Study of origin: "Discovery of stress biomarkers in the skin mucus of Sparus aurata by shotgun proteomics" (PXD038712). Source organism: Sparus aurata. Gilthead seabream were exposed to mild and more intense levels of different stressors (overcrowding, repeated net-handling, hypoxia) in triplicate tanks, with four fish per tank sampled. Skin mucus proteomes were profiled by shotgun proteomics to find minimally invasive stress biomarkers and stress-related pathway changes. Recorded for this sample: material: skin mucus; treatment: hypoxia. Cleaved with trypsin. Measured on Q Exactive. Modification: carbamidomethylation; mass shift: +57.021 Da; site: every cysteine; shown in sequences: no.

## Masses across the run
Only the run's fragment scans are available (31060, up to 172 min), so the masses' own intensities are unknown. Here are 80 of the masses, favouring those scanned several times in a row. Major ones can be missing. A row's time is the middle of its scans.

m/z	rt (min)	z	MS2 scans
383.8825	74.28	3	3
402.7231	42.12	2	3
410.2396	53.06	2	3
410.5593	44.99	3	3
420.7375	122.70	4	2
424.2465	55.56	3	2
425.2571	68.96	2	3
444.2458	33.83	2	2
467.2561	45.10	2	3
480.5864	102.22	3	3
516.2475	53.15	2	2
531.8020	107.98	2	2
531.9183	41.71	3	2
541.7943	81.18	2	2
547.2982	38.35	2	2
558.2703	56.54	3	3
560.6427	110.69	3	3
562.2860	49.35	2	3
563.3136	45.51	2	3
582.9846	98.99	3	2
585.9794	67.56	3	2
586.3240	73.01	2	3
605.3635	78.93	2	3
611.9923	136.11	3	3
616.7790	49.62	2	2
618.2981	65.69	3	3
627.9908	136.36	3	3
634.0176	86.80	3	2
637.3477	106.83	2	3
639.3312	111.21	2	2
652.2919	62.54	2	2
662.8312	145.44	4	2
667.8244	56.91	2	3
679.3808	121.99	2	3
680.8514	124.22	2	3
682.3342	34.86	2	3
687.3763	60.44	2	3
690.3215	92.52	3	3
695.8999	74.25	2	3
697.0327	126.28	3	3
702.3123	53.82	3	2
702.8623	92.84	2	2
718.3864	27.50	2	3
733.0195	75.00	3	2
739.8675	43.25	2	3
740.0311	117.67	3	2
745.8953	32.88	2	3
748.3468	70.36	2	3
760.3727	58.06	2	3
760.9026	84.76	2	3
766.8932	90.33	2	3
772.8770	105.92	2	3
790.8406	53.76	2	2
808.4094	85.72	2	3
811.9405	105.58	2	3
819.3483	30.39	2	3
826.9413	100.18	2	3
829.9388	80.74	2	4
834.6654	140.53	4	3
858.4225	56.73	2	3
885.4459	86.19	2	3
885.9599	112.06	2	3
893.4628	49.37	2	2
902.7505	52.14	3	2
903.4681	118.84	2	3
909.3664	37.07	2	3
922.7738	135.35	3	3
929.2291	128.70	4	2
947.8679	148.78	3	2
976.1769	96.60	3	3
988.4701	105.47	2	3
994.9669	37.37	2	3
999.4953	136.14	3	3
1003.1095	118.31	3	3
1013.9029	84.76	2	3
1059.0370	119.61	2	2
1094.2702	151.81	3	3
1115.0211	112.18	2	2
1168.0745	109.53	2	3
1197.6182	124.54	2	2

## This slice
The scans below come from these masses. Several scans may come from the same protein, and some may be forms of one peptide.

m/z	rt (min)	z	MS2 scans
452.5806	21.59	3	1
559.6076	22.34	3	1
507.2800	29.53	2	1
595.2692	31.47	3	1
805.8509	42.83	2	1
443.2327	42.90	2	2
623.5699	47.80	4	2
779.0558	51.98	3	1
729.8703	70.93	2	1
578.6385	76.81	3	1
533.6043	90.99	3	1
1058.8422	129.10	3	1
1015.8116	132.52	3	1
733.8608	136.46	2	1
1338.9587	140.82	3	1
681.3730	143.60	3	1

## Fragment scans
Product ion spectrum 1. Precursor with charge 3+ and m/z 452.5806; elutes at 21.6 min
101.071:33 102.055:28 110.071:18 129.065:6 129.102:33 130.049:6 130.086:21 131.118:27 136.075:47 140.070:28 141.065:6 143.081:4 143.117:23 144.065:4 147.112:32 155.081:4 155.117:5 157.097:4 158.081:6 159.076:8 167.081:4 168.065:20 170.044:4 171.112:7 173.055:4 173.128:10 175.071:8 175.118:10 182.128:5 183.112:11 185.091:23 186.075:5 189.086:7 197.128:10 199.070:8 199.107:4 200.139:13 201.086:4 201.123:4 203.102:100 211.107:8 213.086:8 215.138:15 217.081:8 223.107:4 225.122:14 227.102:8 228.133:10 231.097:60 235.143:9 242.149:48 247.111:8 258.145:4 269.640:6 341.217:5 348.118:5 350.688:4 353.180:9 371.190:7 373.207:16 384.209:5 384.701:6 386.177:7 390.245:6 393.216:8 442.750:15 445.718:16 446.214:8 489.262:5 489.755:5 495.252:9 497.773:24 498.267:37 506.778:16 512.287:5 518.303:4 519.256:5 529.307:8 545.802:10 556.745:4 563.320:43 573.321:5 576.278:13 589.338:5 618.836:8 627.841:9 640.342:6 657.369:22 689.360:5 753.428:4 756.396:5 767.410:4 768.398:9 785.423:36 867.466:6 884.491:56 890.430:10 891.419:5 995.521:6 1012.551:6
Ions assigned: 147.112: y1+, 373.207: y3+, 529.307: y4+, 657.369: y5+, 785.423: y6+, 393.216: y6++, 884.491: y7+, 442.750: y7++, 1012.551: y8+, 506.778: y8++, 563.320: y9++, 627.841: y10++, 231.097: b2+, 129.102: y1-H2O+, 130.086: y1-NH3+, 258.145: y2-H2O+, 640.342: y5-NH3+, 767.410: y6-H2O+, 768.398: y6-NH3+, 384.209: y6-H2O++, 384.701: y6-NH3++, 867.466: y7-NH3+, 995.521: y8-NH3+, 497.773: y8-H2O++, 498.267: y8-NH3++, 618.836: y10-H2O++, 213.086: b2-H2O+, 203.102: a2+, 199.107: int. PE-CO, 200.139: int. QV-CO, 227.102: int. PE, 228.133: int. QV, 242.149: int. LQ, 341.217: int. LQV, 353.180: int. ELQ-H2O, 371.190: int. ELQ, 101.071: imm Q, 102.055: imm E
Top candidate: TELQVQQRPEK
Confidence in the match: very strong, 99%
Also possible: none

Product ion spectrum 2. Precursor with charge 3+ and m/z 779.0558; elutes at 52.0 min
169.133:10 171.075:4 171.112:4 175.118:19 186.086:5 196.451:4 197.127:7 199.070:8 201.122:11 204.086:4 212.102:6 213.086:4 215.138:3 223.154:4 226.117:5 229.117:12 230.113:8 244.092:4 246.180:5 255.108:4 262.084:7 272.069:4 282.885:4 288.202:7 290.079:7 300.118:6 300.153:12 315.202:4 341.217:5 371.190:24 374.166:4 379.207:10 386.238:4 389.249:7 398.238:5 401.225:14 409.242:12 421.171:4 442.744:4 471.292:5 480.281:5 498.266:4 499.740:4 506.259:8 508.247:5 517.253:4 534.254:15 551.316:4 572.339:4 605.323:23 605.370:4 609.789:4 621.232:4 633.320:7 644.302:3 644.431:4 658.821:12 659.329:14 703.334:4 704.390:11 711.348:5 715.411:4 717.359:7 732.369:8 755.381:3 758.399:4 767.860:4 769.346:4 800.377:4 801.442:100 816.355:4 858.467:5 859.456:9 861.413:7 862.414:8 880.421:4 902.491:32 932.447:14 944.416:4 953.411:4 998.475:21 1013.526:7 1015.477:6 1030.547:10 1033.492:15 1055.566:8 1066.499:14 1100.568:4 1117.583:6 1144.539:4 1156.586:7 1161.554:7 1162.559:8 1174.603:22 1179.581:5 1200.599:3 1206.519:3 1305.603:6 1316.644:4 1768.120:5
Ions assigned: 175.118: y1+, 288.202: y2+, 389.249: y3+, 605.323: y5+, 704.390: y6+, 801.442: y7+, 401.225: y7++, 902.491: y8+, 1030.547: y9+, 1117.583: y10+, 1174.603: y11+, 703.334: y20+++, 471.292: b5+, 572.339: b6+, 732.369: b7+, 861.413: b8+, 932.447: b9+, 1033.492: b10+, 517.253: b10++, 1161.554: b11+, 609.789: b12++, 1305.603: b13+, 767.860: b15++, 442.744: y8-H2O++, 1013.526: y9-NH3+, 1156.586: y11-H2O+, 1015.477: b10-H2O+, 508.247: b10-H2O++, 644.302: b13-H2O++, 169.133: int. PV-CO, 186.086: int. QG, 197.127: int. PV, 201.122: int. VT, 212.102: int. TQ-H2O, 215.138: int. TL, 230.113: int. TQ, 262.084: int. TC, 272.069: int. CE-H2O, 290.079: int. CE, 374.166: int. TQGS, 1162.559: b11+ iso1
Top candidate: KVGSVTCEATQGSQTPVSETLR
Confidence in the match: very strong, 99%
Also possible: none

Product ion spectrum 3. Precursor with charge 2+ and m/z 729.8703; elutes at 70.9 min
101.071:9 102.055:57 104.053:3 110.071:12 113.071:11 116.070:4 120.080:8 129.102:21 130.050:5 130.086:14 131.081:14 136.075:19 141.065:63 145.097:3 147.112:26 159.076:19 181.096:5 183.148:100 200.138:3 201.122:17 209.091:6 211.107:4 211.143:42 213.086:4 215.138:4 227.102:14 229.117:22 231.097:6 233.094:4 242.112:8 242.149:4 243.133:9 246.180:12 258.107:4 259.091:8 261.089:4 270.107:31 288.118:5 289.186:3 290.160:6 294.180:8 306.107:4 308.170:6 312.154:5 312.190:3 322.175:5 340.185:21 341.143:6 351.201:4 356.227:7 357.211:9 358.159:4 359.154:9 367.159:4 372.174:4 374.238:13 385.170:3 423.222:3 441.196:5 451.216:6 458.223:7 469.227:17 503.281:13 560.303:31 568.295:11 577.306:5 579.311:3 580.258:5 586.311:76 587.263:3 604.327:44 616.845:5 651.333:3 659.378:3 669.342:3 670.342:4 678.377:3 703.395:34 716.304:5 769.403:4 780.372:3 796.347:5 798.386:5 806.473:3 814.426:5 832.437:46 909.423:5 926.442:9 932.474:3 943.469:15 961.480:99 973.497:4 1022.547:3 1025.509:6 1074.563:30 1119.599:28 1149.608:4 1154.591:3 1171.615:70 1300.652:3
Ions assigned: 147.112: y1+, 246.180: y2+, 374.238: y3+, 503.281: y4+, 604.327: y5+, 703.395: y6+, 832.437: y7+, 961.480: y8+, 1074.563: y9+, 1171.615: y10+, 586.311: y10++, 1300.652: y11+, 159.076: b2+, 288.118: b3+, 385.170: b4+, 129.102: y1-H2O+, 130.086: y1-NH3+, 356.227: y3-H2O+, 357.211: y3-NH3+, 814.426: y7-H2O+, 943.469: y8-H2O+, 1154.591: y10-NH3+, 577.306: y10-H2O++, 141.065: b2-H2O+, 270.107: b3-H2O+, 367.159: b4-H2O+, 131.081: a2+, 183.148: int. PI-CO, 201.122: int. VT, 209.091: int. EP-H2O, 211.107: int. EV-H2O, 211.143: int. PI, 213.086: int. TE-H2O, 215.138: int. IE-CO, 227.102: int. EP, 229.117: int. EV, 231.097: int. TE, 243.133: int. IE, 258.107: int. EQ, 259.091: int. EE, 322.175: int. EPI-H2O, 340.185: int. EPI, 341.143: int. TEQ-H2O, 358.159: int. EEV, 359.154: int. TEQ, 372.174: int. IEE, 458.223: int. VTEQ, 469.227: int. EPIE, 568.295: int. PIEEV, 669.342: int. PIEEVT, 101.071: imm Q, 102.055: imm E
Top candidate: GTEPIEEVTEQVK
Confidence in the match: very strong, 99%
Also possible: none

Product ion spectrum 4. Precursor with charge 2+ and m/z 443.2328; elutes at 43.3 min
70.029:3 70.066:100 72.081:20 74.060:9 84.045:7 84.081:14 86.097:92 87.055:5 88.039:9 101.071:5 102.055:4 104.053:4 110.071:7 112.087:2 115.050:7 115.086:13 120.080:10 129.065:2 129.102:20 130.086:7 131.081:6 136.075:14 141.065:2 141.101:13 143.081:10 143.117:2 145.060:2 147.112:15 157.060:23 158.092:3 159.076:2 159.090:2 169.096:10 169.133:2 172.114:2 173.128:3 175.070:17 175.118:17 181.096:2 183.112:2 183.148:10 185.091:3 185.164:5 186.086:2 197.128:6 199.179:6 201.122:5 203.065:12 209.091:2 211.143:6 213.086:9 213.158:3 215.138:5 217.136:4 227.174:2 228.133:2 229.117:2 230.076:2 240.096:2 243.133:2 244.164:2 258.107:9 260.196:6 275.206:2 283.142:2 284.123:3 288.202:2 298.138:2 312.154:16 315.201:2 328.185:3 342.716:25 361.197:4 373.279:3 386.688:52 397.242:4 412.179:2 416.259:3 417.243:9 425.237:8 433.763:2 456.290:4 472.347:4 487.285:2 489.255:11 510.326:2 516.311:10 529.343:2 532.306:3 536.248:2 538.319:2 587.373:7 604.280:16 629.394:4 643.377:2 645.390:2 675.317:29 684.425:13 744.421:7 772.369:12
Ions assigned: 175.118: y1+, 361.197: y2+, 489.255: y3+, 604.280: y4+, 675.317: y5+, 772.369: y6+, 386.688: y6++, 211.143: b2+, 158.092: y1-NH3+, 183.148: a2+, 141.101: int. PA-CO, 169.096: int. PA, 284.123: int. PAD, 412.179: int. PADQ, 70.066: imm P, 84.045: imm Q-NH3, 86.097: imm L/I, 88.039: imm D, 101.071: imm Q, 112.087: imm R-NH3, 159.090: imm W
Top candidate: LPADQWR
Confidence in the match: very strong, 99%
Also possible: none

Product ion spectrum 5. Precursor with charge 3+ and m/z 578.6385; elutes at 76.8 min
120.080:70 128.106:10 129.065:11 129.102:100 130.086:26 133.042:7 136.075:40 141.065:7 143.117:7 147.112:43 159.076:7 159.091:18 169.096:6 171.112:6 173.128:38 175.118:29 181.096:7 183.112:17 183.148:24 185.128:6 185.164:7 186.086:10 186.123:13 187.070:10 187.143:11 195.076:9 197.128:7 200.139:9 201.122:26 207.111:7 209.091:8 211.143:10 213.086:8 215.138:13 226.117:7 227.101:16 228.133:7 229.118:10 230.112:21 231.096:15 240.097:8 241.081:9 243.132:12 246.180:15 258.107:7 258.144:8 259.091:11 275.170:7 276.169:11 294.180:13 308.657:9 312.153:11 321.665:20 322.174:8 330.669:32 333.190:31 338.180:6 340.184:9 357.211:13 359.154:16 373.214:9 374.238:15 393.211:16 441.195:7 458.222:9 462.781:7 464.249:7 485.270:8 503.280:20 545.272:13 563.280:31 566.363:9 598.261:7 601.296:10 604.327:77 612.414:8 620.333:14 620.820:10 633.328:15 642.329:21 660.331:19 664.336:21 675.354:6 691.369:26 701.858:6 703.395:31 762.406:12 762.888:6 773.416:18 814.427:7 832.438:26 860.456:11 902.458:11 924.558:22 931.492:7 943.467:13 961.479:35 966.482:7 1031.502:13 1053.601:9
Relative to scan 3, the neutral mass is about 275.17 Da heavier. Recurring here: that scan's y1+, y2+, y3+, y4+, y5+, y6+, y7+ and y8+. Shifted by that mass: scan 3's b3+ to 563.280 (b5+ here), b4+ to 660.331 (b6+ here).
Ions assigned: 147.112: y1+, 246.180: y2+, 374.238: y3+, 503.280: y4+, 604.327: y5+, 703.395: y6+, 832.438: y7+, 961.479: y8+, 276.169: b2+, 333.190: b3+, 563.280: b5+, 660.331: b6+, 330.669: b6++, 773.416: b7+, 902.458: b8+, 1031.502: b9+, 129.102: y1-H2O+, 130.086: y1-NH3+, 357.211: y3-NH3+, 485.270: y4-H2O+, 814.427: y7-H2O+, 943.467: y8-H2O+, 545.272: b5-H2O+, 321.665: b6-H2O++, 322.174: int. EPI-H2O, 340.184: int. EPI, 359.154: int. TEQ, 458.222: int. VTEQ, 120.080: imm F
Top candidate: FKGTEPIEEVTEQVK
Confidence in the match: very strong, 99%
Also possible: none

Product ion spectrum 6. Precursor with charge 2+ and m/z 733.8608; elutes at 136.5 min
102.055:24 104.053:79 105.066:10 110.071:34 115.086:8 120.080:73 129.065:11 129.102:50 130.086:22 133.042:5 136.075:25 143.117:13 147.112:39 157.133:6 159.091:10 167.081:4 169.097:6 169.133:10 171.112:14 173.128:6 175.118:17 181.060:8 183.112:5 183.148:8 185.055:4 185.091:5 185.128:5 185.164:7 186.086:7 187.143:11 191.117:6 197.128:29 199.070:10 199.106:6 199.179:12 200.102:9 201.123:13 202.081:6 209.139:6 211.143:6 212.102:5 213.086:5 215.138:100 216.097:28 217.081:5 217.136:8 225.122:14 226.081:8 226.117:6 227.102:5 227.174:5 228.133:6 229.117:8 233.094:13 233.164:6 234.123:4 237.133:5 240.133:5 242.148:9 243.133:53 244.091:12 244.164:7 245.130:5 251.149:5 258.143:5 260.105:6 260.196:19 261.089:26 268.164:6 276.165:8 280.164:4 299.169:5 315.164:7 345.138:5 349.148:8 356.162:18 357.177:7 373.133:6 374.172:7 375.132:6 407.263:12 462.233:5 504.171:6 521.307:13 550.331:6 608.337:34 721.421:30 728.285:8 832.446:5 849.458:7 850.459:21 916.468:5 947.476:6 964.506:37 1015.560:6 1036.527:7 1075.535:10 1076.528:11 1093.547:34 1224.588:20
Ions assigned: 147.112: y1+, 260.196: y2+, 407.263: y3+, 521.307: y4+, 608.337: y5+, 721.421: y6+, 850.459: y7+, 964.506: y8+, 1093.547: y9+, 1224.588: y10+, 243.133: b2+, 374.172: b3+, 129.102: y1-H2O+, 130.086: y1-NH3+, 832.446: y7-H2O+, 947.476: y8-NH3+, 1075.535: y9-H2O+, 1076.528: y9-NH3+, 225.122: b2-H2O+, 356.162: b3-H2O+, 728.285: b6-H2O+, 102.055: a1+, 215.138: a2+, 173.128: int. LS-CO, 183.112: int. LS-H2O, 201.123: int. LS, 202.081: int. SN, 216.097: int. EN-CO, 217.136: int. LM-CO, 226.081: int. EN-H2O, 233.094: int. ME-CO, 244.091: int. EN, 245.130: int. LM, 261.089: int. ME, 315.164: int. LSN, 349.148: int. SNF, 357.177: int. NEL, 373.133: int. ENE, 375.132: int. MEN, 462.233: int. LSNF, 504.171: int. MENE, 104.053: imm M, 120.080: imm F
Top candidate: ELMENELSNFLK
Confidence in the match: very strong, 99%
Also possible: none

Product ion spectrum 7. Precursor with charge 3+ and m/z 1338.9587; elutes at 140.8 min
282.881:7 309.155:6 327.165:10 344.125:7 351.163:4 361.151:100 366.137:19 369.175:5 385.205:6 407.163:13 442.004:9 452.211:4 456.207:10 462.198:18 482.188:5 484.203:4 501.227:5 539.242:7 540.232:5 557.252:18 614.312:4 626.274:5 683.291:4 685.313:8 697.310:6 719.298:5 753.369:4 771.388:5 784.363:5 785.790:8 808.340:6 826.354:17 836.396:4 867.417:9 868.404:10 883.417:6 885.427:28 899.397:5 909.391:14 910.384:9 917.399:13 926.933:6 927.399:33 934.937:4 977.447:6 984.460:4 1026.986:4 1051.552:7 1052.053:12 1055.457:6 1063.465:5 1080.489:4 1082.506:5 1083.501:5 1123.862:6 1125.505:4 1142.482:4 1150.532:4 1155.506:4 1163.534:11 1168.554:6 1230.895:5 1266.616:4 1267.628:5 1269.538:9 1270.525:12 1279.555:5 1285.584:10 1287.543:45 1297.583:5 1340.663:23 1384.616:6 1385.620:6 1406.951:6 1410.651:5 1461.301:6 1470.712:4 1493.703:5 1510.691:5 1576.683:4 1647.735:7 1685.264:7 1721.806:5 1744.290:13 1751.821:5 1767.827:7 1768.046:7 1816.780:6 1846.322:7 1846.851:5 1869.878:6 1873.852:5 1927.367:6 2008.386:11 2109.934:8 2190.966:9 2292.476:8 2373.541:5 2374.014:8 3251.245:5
Ions assigned: 361.151: y3+, 462.198: y4+, 719.298: y6+, 917.399: y8+, 1287.543: y12+, 385.205: b4+, 771.388: b8+, 885.427: b9+, 1266.616: b13+, 1510.691: b15+, 1767.827: b18+, 344.125: y3-NH3+, 1269.538: y12-H2O+, 1270.525: y12-NH3+, 753.369: b8-H2O+, 867.417: b9-H2O+, 868.404: b9-NH3+, 309.155: int. PTQ-H2O, 327.165: int. PTQ, 369.175: int. SPSP, 456.207: int. PTQE, 501.227: int. PSTTN, 557.252: int. PTQET, 626.274: int. PGNLDE, 1267.628: b13+ iso1
Top candidate: ISPSPSTTNPGNLDEGSLTTTESLLSQPEGSPTQETPMN
Confidence in the match: strong, 90%
Also possible: none

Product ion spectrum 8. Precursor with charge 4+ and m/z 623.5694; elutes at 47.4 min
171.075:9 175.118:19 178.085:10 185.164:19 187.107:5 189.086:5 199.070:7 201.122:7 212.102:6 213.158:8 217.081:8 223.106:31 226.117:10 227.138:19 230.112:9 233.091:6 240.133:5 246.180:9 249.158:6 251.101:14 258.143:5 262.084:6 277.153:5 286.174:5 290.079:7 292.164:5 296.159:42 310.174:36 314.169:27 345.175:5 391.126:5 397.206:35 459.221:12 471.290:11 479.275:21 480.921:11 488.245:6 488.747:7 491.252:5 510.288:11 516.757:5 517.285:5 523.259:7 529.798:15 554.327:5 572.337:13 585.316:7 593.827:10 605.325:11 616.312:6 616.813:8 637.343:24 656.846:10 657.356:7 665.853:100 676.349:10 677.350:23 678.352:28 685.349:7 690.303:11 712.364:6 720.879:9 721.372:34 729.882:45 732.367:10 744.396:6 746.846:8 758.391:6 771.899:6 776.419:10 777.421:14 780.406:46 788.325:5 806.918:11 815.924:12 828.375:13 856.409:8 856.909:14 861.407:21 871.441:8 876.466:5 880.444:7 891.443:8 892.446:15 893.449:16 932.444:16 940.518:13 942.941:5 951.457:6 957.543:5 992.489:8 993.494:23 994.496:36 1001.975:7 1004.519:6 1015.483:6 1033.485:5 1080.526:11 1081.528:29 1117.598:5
Compared with scan 2, the neutral mass is about 156.10 Da heavier. The peaks in common include scan 2's b5+, b6+, b7+, b8+, b9+, b10+ and y1+. Moved by the same mass, divided by the ion's charge: that scan's y7+ to 957.543 (y8+ here), y7++ to 479.275 (y8++ here).
Ions assigned: 175.118: y1+, 957.543: y8+, 479.275: y8++, 529.798: y9++, 593.827: y10++, 637.343: y11++, 665.853: y12++, 729.882: y13++, 780.406: y14++, 815.924: y15++, 880.444: y16++, 471.290: b5+, 572.337: b6+, 732.367: b7+, 861.407: b8+, 932.444: b9+, 1033.485: b10+, 744.396: y6-NH3+, 940.518: y8-NH3+, 585.316: y10-NH3++, 656.846: y12-H2O++, 720.879: y13-H2O++, 721.372: y13-NH3++, 771.899: y14-NH3++, 806.918: y15-H2O++, 871.441: y16-H2O++, 951.457: y17-H2O++, 1001.975: y18-H2O++, 554.327: b6-H2O+, 1015.483: b10-H2O+, 856.909: b17-H2O++, 187.107: int. SV, 189.086: int. SE-CO, 199.070: int. SE-H2O, 201.122: int. VT, 212.102: int. TQ-H2O, 217.081: int. SE, 230.112: int. TQ, 262.084: int. TC, 290.079: int. CE, 345.175: int. GSVT, 391.126: int. TCE
Top candidate: KVGSVTCEATQGSQTPVSETLRR
Confidence in the match: very strong, 99%
Also possible: none

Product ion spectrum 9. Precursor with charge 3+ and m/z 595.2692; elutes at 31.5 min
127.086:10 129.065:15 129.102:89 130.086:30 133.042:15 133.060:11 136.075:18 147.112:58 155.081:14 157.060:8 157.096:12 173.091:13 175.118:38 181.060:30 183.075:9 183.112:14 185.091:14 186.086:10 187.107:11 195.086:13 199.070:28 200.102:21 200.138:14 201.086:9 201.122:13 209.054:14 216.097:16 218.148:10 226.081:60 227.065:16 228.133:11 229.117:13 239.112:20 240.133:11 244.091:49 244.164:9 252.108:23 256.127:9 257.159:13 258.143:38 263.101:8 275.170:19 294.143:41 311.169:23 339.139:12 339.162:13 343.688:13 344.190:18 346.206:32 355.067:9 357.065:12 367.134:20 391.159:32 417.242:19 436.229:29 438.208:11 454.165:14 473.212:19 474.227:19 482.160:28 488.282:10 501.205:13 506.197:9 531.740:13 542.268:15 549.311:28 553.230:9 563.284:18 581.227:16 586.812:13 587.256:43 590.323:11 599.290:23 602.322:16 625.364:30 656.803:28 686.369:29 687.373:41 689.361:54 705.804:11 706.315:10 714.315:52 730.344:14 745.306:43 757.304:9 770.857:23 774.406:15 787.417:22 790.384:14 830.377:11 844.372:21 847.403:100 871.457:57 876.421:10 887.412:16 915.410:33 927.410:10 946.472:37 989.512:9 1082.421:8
Ions assigned: 147.112: y1+, 275.170: y2+, 346.206: y3+, 417.242: y4+, 488.282: y5+, 602.322: y6+, 790.384: y8+, 847.403: y9+, 946.472: y10+, 542.268: y11++, 599.290: y13++, 656.803: y14++, 714.315: y15++, 770.857: y16++, 244.091: b2+, 129.102: y1-H2O+, 130.086: y1-NH3+, 257.159: y2-H2O+, 258.143: y2-NH3+, 830.377: y9-NH3+, 705.804: y15-NH3++, 226.081: b2-H2O+, 227.065: b2-NH3+, 339.162: b3-H2O+, 216.097: a2+, 252.108: int. GGH, 367.134: int. DGGH
Top candidate: ENLDDGGHVGGMNAAAQK
Confidence in the match: strong, 90%
Also possible: none

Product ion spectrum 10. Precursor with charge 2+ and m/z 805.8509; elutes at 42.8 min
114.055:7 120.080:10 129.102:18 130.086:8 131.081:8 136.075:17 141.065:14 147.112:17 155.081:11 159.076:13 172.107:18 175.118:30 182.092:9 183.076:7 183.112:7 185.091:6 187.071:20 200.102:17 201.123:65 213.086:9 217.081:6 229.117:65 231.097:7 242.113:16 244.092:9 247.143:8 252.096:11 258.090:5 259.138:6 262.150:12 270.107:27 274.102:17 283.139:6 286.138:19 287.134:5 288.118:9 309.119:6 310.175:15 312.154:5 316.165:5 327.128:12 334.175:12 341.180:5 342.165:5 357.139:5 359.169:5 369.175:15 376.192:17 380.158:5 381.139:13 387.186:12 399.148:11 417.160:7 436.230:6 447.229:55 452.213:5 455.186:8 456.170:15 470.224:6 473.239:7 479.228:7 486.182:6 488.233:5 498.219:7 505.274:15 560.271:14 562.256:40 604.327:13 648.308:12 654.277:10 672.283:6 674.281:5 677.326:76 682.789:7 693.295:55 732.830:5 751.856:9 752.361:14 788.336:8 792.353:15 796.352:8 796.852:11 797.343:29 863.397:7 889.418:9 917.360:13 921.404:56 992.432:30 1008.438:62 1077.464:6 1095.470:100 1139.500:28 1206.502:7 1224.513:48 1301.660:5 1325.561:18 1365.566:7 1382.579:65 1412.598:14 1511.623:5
Ions assigned: 175.118: y1+, 262.150: y2+, 376.192: y3+, 447.229: y4+, 562.256: y5+, 693.295: y6+, 921.404: y8+, 1008.438: y9+, 1095.470: y10+, 1224.513: y11+, 1325.561: y12+, 1382.579: y13+, 1511.623: y14+, 229.117: b2+, 286.138: b3+, 387.186: b4+, 359.169: y3-NH3+, 1077.464: y10-H2O+, 1206.502: y11-H2O+, 654.277: y12-H2O++, 682.789: y13-H2O++, 369.175: b4-H2O+, 498.219: b5-H2O+, 672.283: b7-H2O+, 201.123: a2+, 797.343: precursor-NH3++, 131.081: int. GT-CO, 141.065: int. GT-H2O, 159.076: int. GT, 187.071: int. EG, 213.086: int. TE-H2O, 217.081: int. ES, 231.097: int. TE, 270.107: int. EGT-H2O, 288.118: int. EGT, 417.160: int. EGTE
Top candidate: VEGTESSDLMDANSR
Confidence in the match: very strong, 99%
Also possible: none

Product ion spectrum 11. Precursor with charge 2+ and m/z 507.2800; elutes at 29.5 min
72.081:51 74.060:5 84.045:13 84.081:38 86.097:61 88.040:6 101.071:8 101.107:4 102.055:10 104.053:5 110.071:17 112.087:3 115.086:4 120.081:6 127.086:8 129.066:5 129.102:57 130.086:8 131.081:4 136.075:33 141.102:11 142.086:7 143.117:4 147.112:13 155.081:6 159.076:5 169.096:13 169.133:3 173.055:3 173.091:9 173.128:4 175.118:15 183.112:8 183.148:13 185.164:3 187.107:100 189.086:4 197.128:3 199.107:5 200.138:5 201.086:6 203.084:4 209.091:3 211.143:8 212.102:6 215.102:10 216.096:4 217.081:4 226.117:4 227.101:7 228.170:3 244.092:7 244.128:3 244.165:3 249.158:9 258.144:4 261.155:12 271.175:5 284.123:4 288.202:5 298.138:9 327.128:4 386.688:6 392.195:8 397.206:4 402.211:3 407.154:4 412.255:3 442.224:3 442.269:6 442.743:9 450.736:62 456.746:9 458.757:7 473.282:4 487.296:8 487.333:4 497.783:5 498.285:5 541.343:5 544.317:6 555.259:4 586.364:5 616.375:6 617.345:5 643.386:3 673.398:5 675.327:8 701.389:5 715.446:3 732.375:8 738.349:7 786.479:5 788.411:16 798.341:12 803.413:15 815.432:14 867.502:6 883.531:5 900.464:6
Relative to scan 4, the neutral mass is about 128.09 Da heavier. The peaks in common include that scan's b2+. Moved by the same mass, divided by the ion's charge: scan 4's y3+ to 617.345 (y4+ here), y4+ to 732.375 (y5+ here), y5+ to 803.413 (y6+ here), y6+ to 900.464 (y7+ here), y6++ to 450.736 (y7++ here).
Ions assigned: 147.112: y1+, 617.345: y4+, 732.375: y5+, 803.413: y6+, 402.211: y6++, 900.464: y7+, 450.736: y7++, 211.143: b2+, 397.206: b4+, 129.102: y1-H2O+, 130.086: y1-NH3+, 442.224: y7-NH3++, 183.148: a2+, 284.123: int. PAD, 84.045: imm Q-NH3, 84.081: imm K-NH3, 86.097: imm L/I, 88.040: imm D, 101.071: imm Q, 101.107: imm K, 112.087: imm R-NH3
Top candidate: LPADQWRK
Confidence in the match: very strong, 99%
Also possible: none
Likely co-fragmented peptide: AEGDVAALNR [z=2] - 175.118: y1+, 201.086: b2+, 473.282: y4+, 544.317: y5+, 643.386: y6+, 815.432: y8+

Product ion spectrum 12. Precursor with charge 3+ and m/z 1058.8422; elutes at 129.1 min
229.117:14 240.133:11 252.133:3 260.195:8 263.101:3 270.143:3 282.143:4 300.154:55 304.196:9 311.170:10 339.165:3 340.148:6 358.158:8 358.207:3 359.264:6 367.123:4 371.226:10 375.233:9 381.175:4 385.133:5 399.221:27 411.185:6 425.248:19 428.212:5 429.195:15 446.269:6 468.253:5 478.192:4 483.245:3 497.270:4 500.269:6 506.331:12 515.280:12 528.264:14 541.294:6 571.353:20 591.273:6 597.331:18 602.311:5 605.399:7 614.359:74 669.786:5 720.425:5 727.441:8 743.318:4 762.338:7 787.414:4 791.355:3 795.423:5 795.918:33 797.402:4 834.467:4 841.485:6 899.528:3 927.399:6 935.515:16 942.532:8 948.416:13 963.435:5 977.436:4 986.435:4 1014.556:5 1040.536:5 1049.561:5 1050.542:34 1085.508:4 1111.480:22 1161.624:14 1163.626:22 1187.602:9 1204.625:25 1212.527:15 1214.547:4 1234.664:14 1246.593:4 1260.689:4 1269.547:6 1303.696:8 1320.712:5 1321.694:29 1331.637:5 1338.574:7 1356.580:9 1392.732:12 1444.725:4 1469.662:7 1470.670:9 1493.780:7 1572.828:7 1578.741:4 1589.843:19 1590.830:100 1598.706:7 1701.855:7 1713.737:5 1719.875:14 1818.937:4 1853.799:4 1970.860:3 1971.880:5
Ions assigned: 304.196: y2+, 375.233: y3+, 446.269: y4+, 614.359: y6+, 727.441: y7+, 841.485: y8+, 942.532: y9+, 1204.625: y11+, 1303.696: y12+, 515.280: b5+, 602.311: b6+, 762.338: b7+, 948.416: b8+, 1111.480: b9+, 1212.527: b10+, 1269.547: b11+, 1356.580: b12+, 1469.662: b13+, 1598.706: b14+, 1713.737: b15+, 1970.860: b18+, 358.207: y3-NH3+, 597.331: y6-NH3+, 1040.536: y10-NH3+, 1187.602: y11-NH3+, 1444.725: y14-NH3+, 497.270: b5-H2O+, 1338.574: b12-H2O+, 669.786: b12-H2O++, 1853.799: b17-H2O+, 927.399: b17-H2O++, 240.133: int. PAA, 311.170: int. PAAA, 340.148: int. LED-H2O, 358.158: int. LED, 468.253: int. PAAAR[Deamidated], 478.192: int. FDTN, 1470.670: b13+ iso1, 1971.880: b18+ iso1
Top candidate: KGETVSCWYTGSLEDGTVFDTNIPAAAR[Deamidated]K
Confidence in the match: strong, 90%
Also possible: none

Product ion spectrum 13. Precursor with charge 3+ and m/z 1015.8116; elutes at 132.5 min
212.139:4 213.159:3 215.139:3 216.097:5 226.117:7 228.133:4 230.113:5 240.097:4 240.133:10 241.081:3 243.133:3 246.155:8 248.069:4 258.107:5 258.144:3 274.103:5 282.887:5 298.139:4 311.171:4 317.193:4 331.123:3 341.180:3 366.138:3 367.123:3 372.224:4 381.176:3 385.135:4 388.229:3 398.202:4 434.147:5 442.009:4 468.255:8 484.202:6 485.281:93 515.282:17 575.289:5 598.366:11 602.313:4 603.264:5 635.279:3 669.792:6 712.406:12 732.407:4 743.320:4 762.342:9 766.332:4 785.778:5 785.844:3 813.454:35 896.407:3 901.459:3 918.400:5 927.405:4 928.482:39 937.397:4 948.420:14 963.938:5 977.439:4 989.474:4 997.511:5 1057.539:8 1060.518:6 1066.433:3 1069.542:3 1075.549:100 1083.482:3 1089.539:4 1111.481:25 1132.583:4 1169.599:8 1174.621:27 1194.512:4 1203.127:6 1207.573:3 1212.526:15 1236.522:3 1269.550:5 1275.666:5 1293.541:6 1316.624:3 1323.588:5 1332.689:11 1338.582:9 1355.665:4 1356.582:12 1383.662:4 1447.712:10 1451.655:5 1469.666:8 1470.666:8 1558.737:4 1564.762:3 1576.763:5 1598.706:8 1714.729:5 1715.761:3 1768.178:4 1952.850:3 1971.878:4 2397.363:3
Compared with scan 12, the neutral mass is about 129.09 Da lighter. The peaks in common include that scan's b7+, b8+, b9+, b10+, b11+, b12+, b13+ and b14+. Shifted by that mass: that scan's y8+ to 712.406 (y7+ here), y9+ to 813.454 (y8+ here), y11+ to 1075.549 (y10+ here), y12+ to 1174.621 (y11+ here).
Ions assigned: 246.155: y2+, 317.193: y3+, 388.229: y4+, 485.281: y5+, 598.366: y6+, 712.406: y7+, 813.454: y8+, 928.482: y9+, 1075.549: y10+, 1174.621: y11+, 1275.666: y12+, 1332.689: y13+, 1447.712: y14+, 1576.763: y15+, 515.282: b5+, 258.144: b5++, 602.313: b6+, 762.342: b7+, 948.420: b8+, 1111.481: b9+, 1212.526: b10+, 1269.550: b11+, 635.279: b11++, 1356.582: b12+, 1469.666: b13+, 1598.706: b14+, 468.255: y5-NH3+, 1057.539: y10-H2O+, 1558.737: y15-H2O+, 298.139: b3-NH3+, 398.202: b4-H2O+, 1194.512: b10-H2O+, 1338.582: b12-H2O+, 669.792: b12-H2O++, 1451.655: b13-H2O+, 927.405: b17-H2O++, 1952.850: b18-H2O+, 1083.482: a9+, 215.139: int. LE-CO, 216.097: int. TN, 228.133: int. NI, 240.133: int. PAA, 243.133: int. LE, 248.069: int. SC, 274.103: int. DGT, 311.171: int. PAAA, 331.123: int. DTN, 434.147: int. SCW, 1470.666: b13+ iso1
Top candidate: KGETVSCWYTGSLEDGTVFDTNIPAAAR
Confidence in the match: very strong, 99%
Also possible: none

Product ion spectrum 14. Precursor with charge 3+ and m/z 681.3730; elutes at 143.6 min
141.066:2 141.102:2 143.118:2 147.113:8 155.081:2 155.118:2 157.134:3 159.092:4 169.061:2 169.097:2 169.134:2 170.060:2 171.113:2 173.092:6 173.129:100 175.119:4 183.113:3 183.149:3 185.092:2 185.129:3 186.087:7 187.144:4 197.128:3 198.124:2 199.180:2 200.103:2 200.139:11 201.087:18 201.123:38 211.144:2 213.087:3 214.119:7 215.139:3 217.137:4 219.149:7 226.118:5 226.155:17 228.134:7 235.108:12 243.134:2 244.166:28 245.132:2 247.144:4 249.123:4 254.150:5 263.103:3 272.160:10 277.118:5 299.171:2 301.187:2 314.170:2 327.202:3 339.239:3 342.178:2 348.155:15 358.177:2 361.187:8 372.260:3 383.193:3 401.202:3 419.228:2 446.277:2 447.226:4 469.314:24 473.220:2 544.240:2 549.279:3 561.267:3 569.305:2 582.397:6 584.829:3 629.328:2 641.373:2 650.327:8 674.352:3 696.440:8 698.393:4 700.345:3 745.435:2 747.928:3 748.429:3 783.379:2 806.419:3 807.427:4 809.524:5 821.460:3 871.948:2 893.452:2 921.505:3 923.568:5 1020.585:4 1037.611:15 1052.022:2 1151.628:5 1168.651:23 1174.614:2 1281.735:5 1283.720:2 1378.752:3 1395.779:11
Ions assigned: 147.113: y1+, 244.166: y2+, 372.260: y3+, 469.314: y4+, 582.397: y5+, 696.440: y6+, 809.524: y7+, 923.568: y8+, 1037.611: y9+, 1168.651: y10+, 584.829: y10++, 1281.735: y11+, 641.373: y11++, 1395.779: y12+, 698.393: y12++, 747.928: y13++, 821.460: y14++, 921.505: y16++, 201.123: b2+, 272.160: b3+, 401.202: b4+, 226.155: y2-H2O+, 1020.585: y9-NH3+, 1151.628: y10-NH3+, 1378.752: y12-NH3+, 183.113: b2-H2O+, 254.150: b3-H2O+, 383.193: b4-H2O+, 629.328: b6-H2O+, 173.129: a2+, 157.134: int. LA-CO, 173.092: int. AE-CO, 183.149: int. LP-CO, 185.129: int. LA, 200.139: int. NI-CO, 201.087: int. AE, 211.144: int. LP, 214.119: int. VN, 217.137: int. IM-CO, 219.149: int. FV-CO, 228.134: int. NI, 245.132: int. IM, 247.144: int. FV, 249.123: int. EF-CO, 277.118: int. EF, 314.170: int. LAE, 327.202: int. VNI, 339.239: int. LPK, 342.178: int. NNL, 348.155: int. AEF, 361.187: int. FVN, 447.226: int. AEFV, 473.220: int. NIMN, 748.429: y13++ iso1
Top candidate: SLAEFVNIMNNLNLPKPK
Confidence in the match: very strong, 99%
Also possible: none

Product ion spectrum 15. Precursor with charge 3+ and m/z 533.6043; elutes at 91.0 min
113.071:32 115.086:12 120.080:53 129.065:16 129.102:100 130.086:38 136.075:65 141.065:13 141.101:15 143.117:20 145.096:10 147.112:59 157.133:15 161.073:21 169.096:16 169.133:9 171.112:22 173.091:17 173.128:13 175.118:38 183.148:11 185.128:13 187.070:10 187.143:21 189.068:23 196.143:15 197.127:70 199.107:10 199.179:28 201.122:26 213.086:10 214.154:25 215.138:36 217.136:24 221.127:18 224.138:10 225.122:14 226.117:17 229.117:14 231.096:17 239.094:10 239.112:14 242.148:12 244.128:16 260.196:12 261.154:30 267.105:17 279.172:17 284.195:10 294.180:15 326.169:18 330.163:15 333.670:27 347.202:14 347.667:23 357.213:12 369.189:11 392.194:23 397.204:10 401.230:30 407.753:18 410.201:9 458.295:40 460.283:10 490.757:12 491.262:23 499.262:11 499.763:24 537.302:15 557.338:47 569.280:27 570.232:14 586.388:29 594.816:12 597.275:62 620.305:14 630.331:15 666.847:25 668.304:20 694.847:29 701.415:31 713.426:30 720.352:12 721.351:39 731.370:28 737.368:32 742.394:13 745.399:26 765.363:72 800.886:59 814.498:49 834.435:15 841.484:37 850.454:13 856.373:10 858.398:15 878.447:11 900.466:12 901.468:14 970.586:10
Ions assigned: 147.112: y1+, 261.154: y2+, 392.194: y3+, 491.262: y4+, 620.305: y5+, 721.351: y6+, 834.435: y7+, 597.275: b5+, 347.667: b6++, 765.363: b7+, 878.447: b8+, 129.102: y1-H2O+, 130.086: y1-NH3+, 244.128: y2-NH3+, 569.280: a5+, 737.368: a7+, 850.454: a8+, 330.163: int. TEV, 136.075: imm Y
Top candidate: YRGGYPALTEVMNK
Confidence in the match: very strong, 99%
Also possible: none

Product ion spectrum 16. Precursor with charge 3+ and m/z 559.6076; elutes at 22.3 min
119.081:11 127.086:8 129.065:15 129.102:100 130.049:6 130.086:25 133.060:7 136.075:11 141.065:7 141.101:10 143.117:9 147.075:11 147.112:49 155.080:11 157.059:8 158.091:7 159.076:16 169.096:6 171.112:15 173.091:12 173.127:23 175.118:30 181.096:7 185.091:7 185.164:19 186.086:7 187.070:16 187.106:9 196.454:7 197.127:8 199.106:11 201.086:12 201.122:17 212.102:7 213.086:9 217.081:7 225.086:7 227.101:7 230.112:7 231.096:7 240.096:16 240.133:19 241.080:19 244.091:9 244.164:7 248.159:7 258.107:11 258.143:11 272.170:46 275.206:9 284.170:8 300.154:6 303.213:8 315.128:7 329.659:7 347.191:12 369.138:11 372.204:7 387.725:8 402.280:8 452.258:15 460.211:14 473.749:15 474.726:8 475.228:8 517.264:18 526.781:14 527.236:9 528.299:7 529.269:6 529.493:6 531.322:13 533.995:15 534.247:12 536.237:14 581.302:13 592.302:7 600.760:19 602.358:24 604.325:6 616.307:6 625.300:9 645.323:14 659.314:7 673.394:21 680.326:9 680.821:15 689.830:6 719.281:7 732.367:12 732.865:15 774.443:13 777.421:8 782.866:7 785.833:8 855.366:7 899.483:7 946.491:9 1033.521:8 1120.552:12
Ions assigned: 175.118: y1+, 303.213: y2+, 402.280: y3+, 531.322: y4+, 602.358: y5+, 673.394: y6+, 774.443: y7+, 387.725: y7++, 946.491: y9+, 473.749: y9++, 1033.521: y10+, 517.264: y10++, 1120.552: y11+, 625.300: y12++, 171.112: b2+, 300.154: b3+, 158.091: y1-NH3+, 680.326: y13-H2O++, 680.821: y13-NH3++, 143.117: a2+, 315.128: int. GEQ
Top candidate: LGEQESSGDTAAEVKR
Confidence in the match: very strong, 99%
Also possible: none

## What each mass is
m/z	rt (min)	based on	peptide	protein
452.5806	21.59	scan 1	TELQVQQRPEK	trim35-28
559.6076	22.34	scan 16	LGEQESSGDTAAEVKR	FKBP15
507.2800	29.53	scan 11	LPADQWRK	Ig-like domain-containing protein (A0A671TI55)
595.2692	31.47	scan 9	ENLDDGGHVGGMNAAAQK	FKBP15
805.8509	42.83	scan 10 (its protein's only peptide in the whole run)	VEGTESSDLMDANSR	soul2 (rests on one peptide)
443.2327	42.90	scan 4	LPADQWR	Ig-like domain-containing protein (A0A671TI55)
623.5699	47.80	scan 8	KVGSVTCEATQGSQTPVSETLRR	Ig-like domain-containing protein (A0A671TI55)
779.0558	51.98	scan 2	KVGSVTCEATQGSQTPVSETLR	Ig-like domain-containing protein (A0A671TI55)
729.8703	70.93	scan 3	GTEPIEEVTEQVK	FKBP3
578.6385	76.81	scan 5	FKGTEPIEEVTEQVK	FKBP3
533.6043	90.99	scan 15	YRGGYPALTEVMNK	NIPSNAP2
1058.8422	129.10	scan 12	KGETVSCWYTGSLEDGTVFDTNIPAAAR[Deamidated]K	FKBP3
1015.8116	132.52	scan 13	KGETVSCWYTGSLEDGTVFDTNIPAAAR	FKBP3
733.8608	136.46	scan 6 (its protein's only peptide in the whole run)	ELMENELSNFLK	S100 calcium binding protein A10a (A0A671UNN3) (rests on one peptide)
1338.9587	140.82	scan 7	ISPSPSTTNPGNLDEGSLTTTESLLSQPEGSPTQETPMN	tpd52
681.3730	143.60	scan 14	SLAEFVNIMNNLNLPKPK	ETHE1

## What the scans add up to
- Scans 2, 4, 8 and 11: 4 peptides of Ig-like domain-containing protein (A0A671TI55). These scans cover residues 224-253 of its 259 residues.
- Scans 3, 5, 12 and 13: 4 peptides of peptidylprolyl isomerase (FKBP3, A0A671YNT9). These scans cover residues 73-87 and 125-153 of its 222 residues.
- Scans 9 and 16: 2 peptides of peptidylprolyl isomerase (FKBP15, A0A671YV90). These scans cover residues 994-1009 and 1227-1244 of its 1329 residues.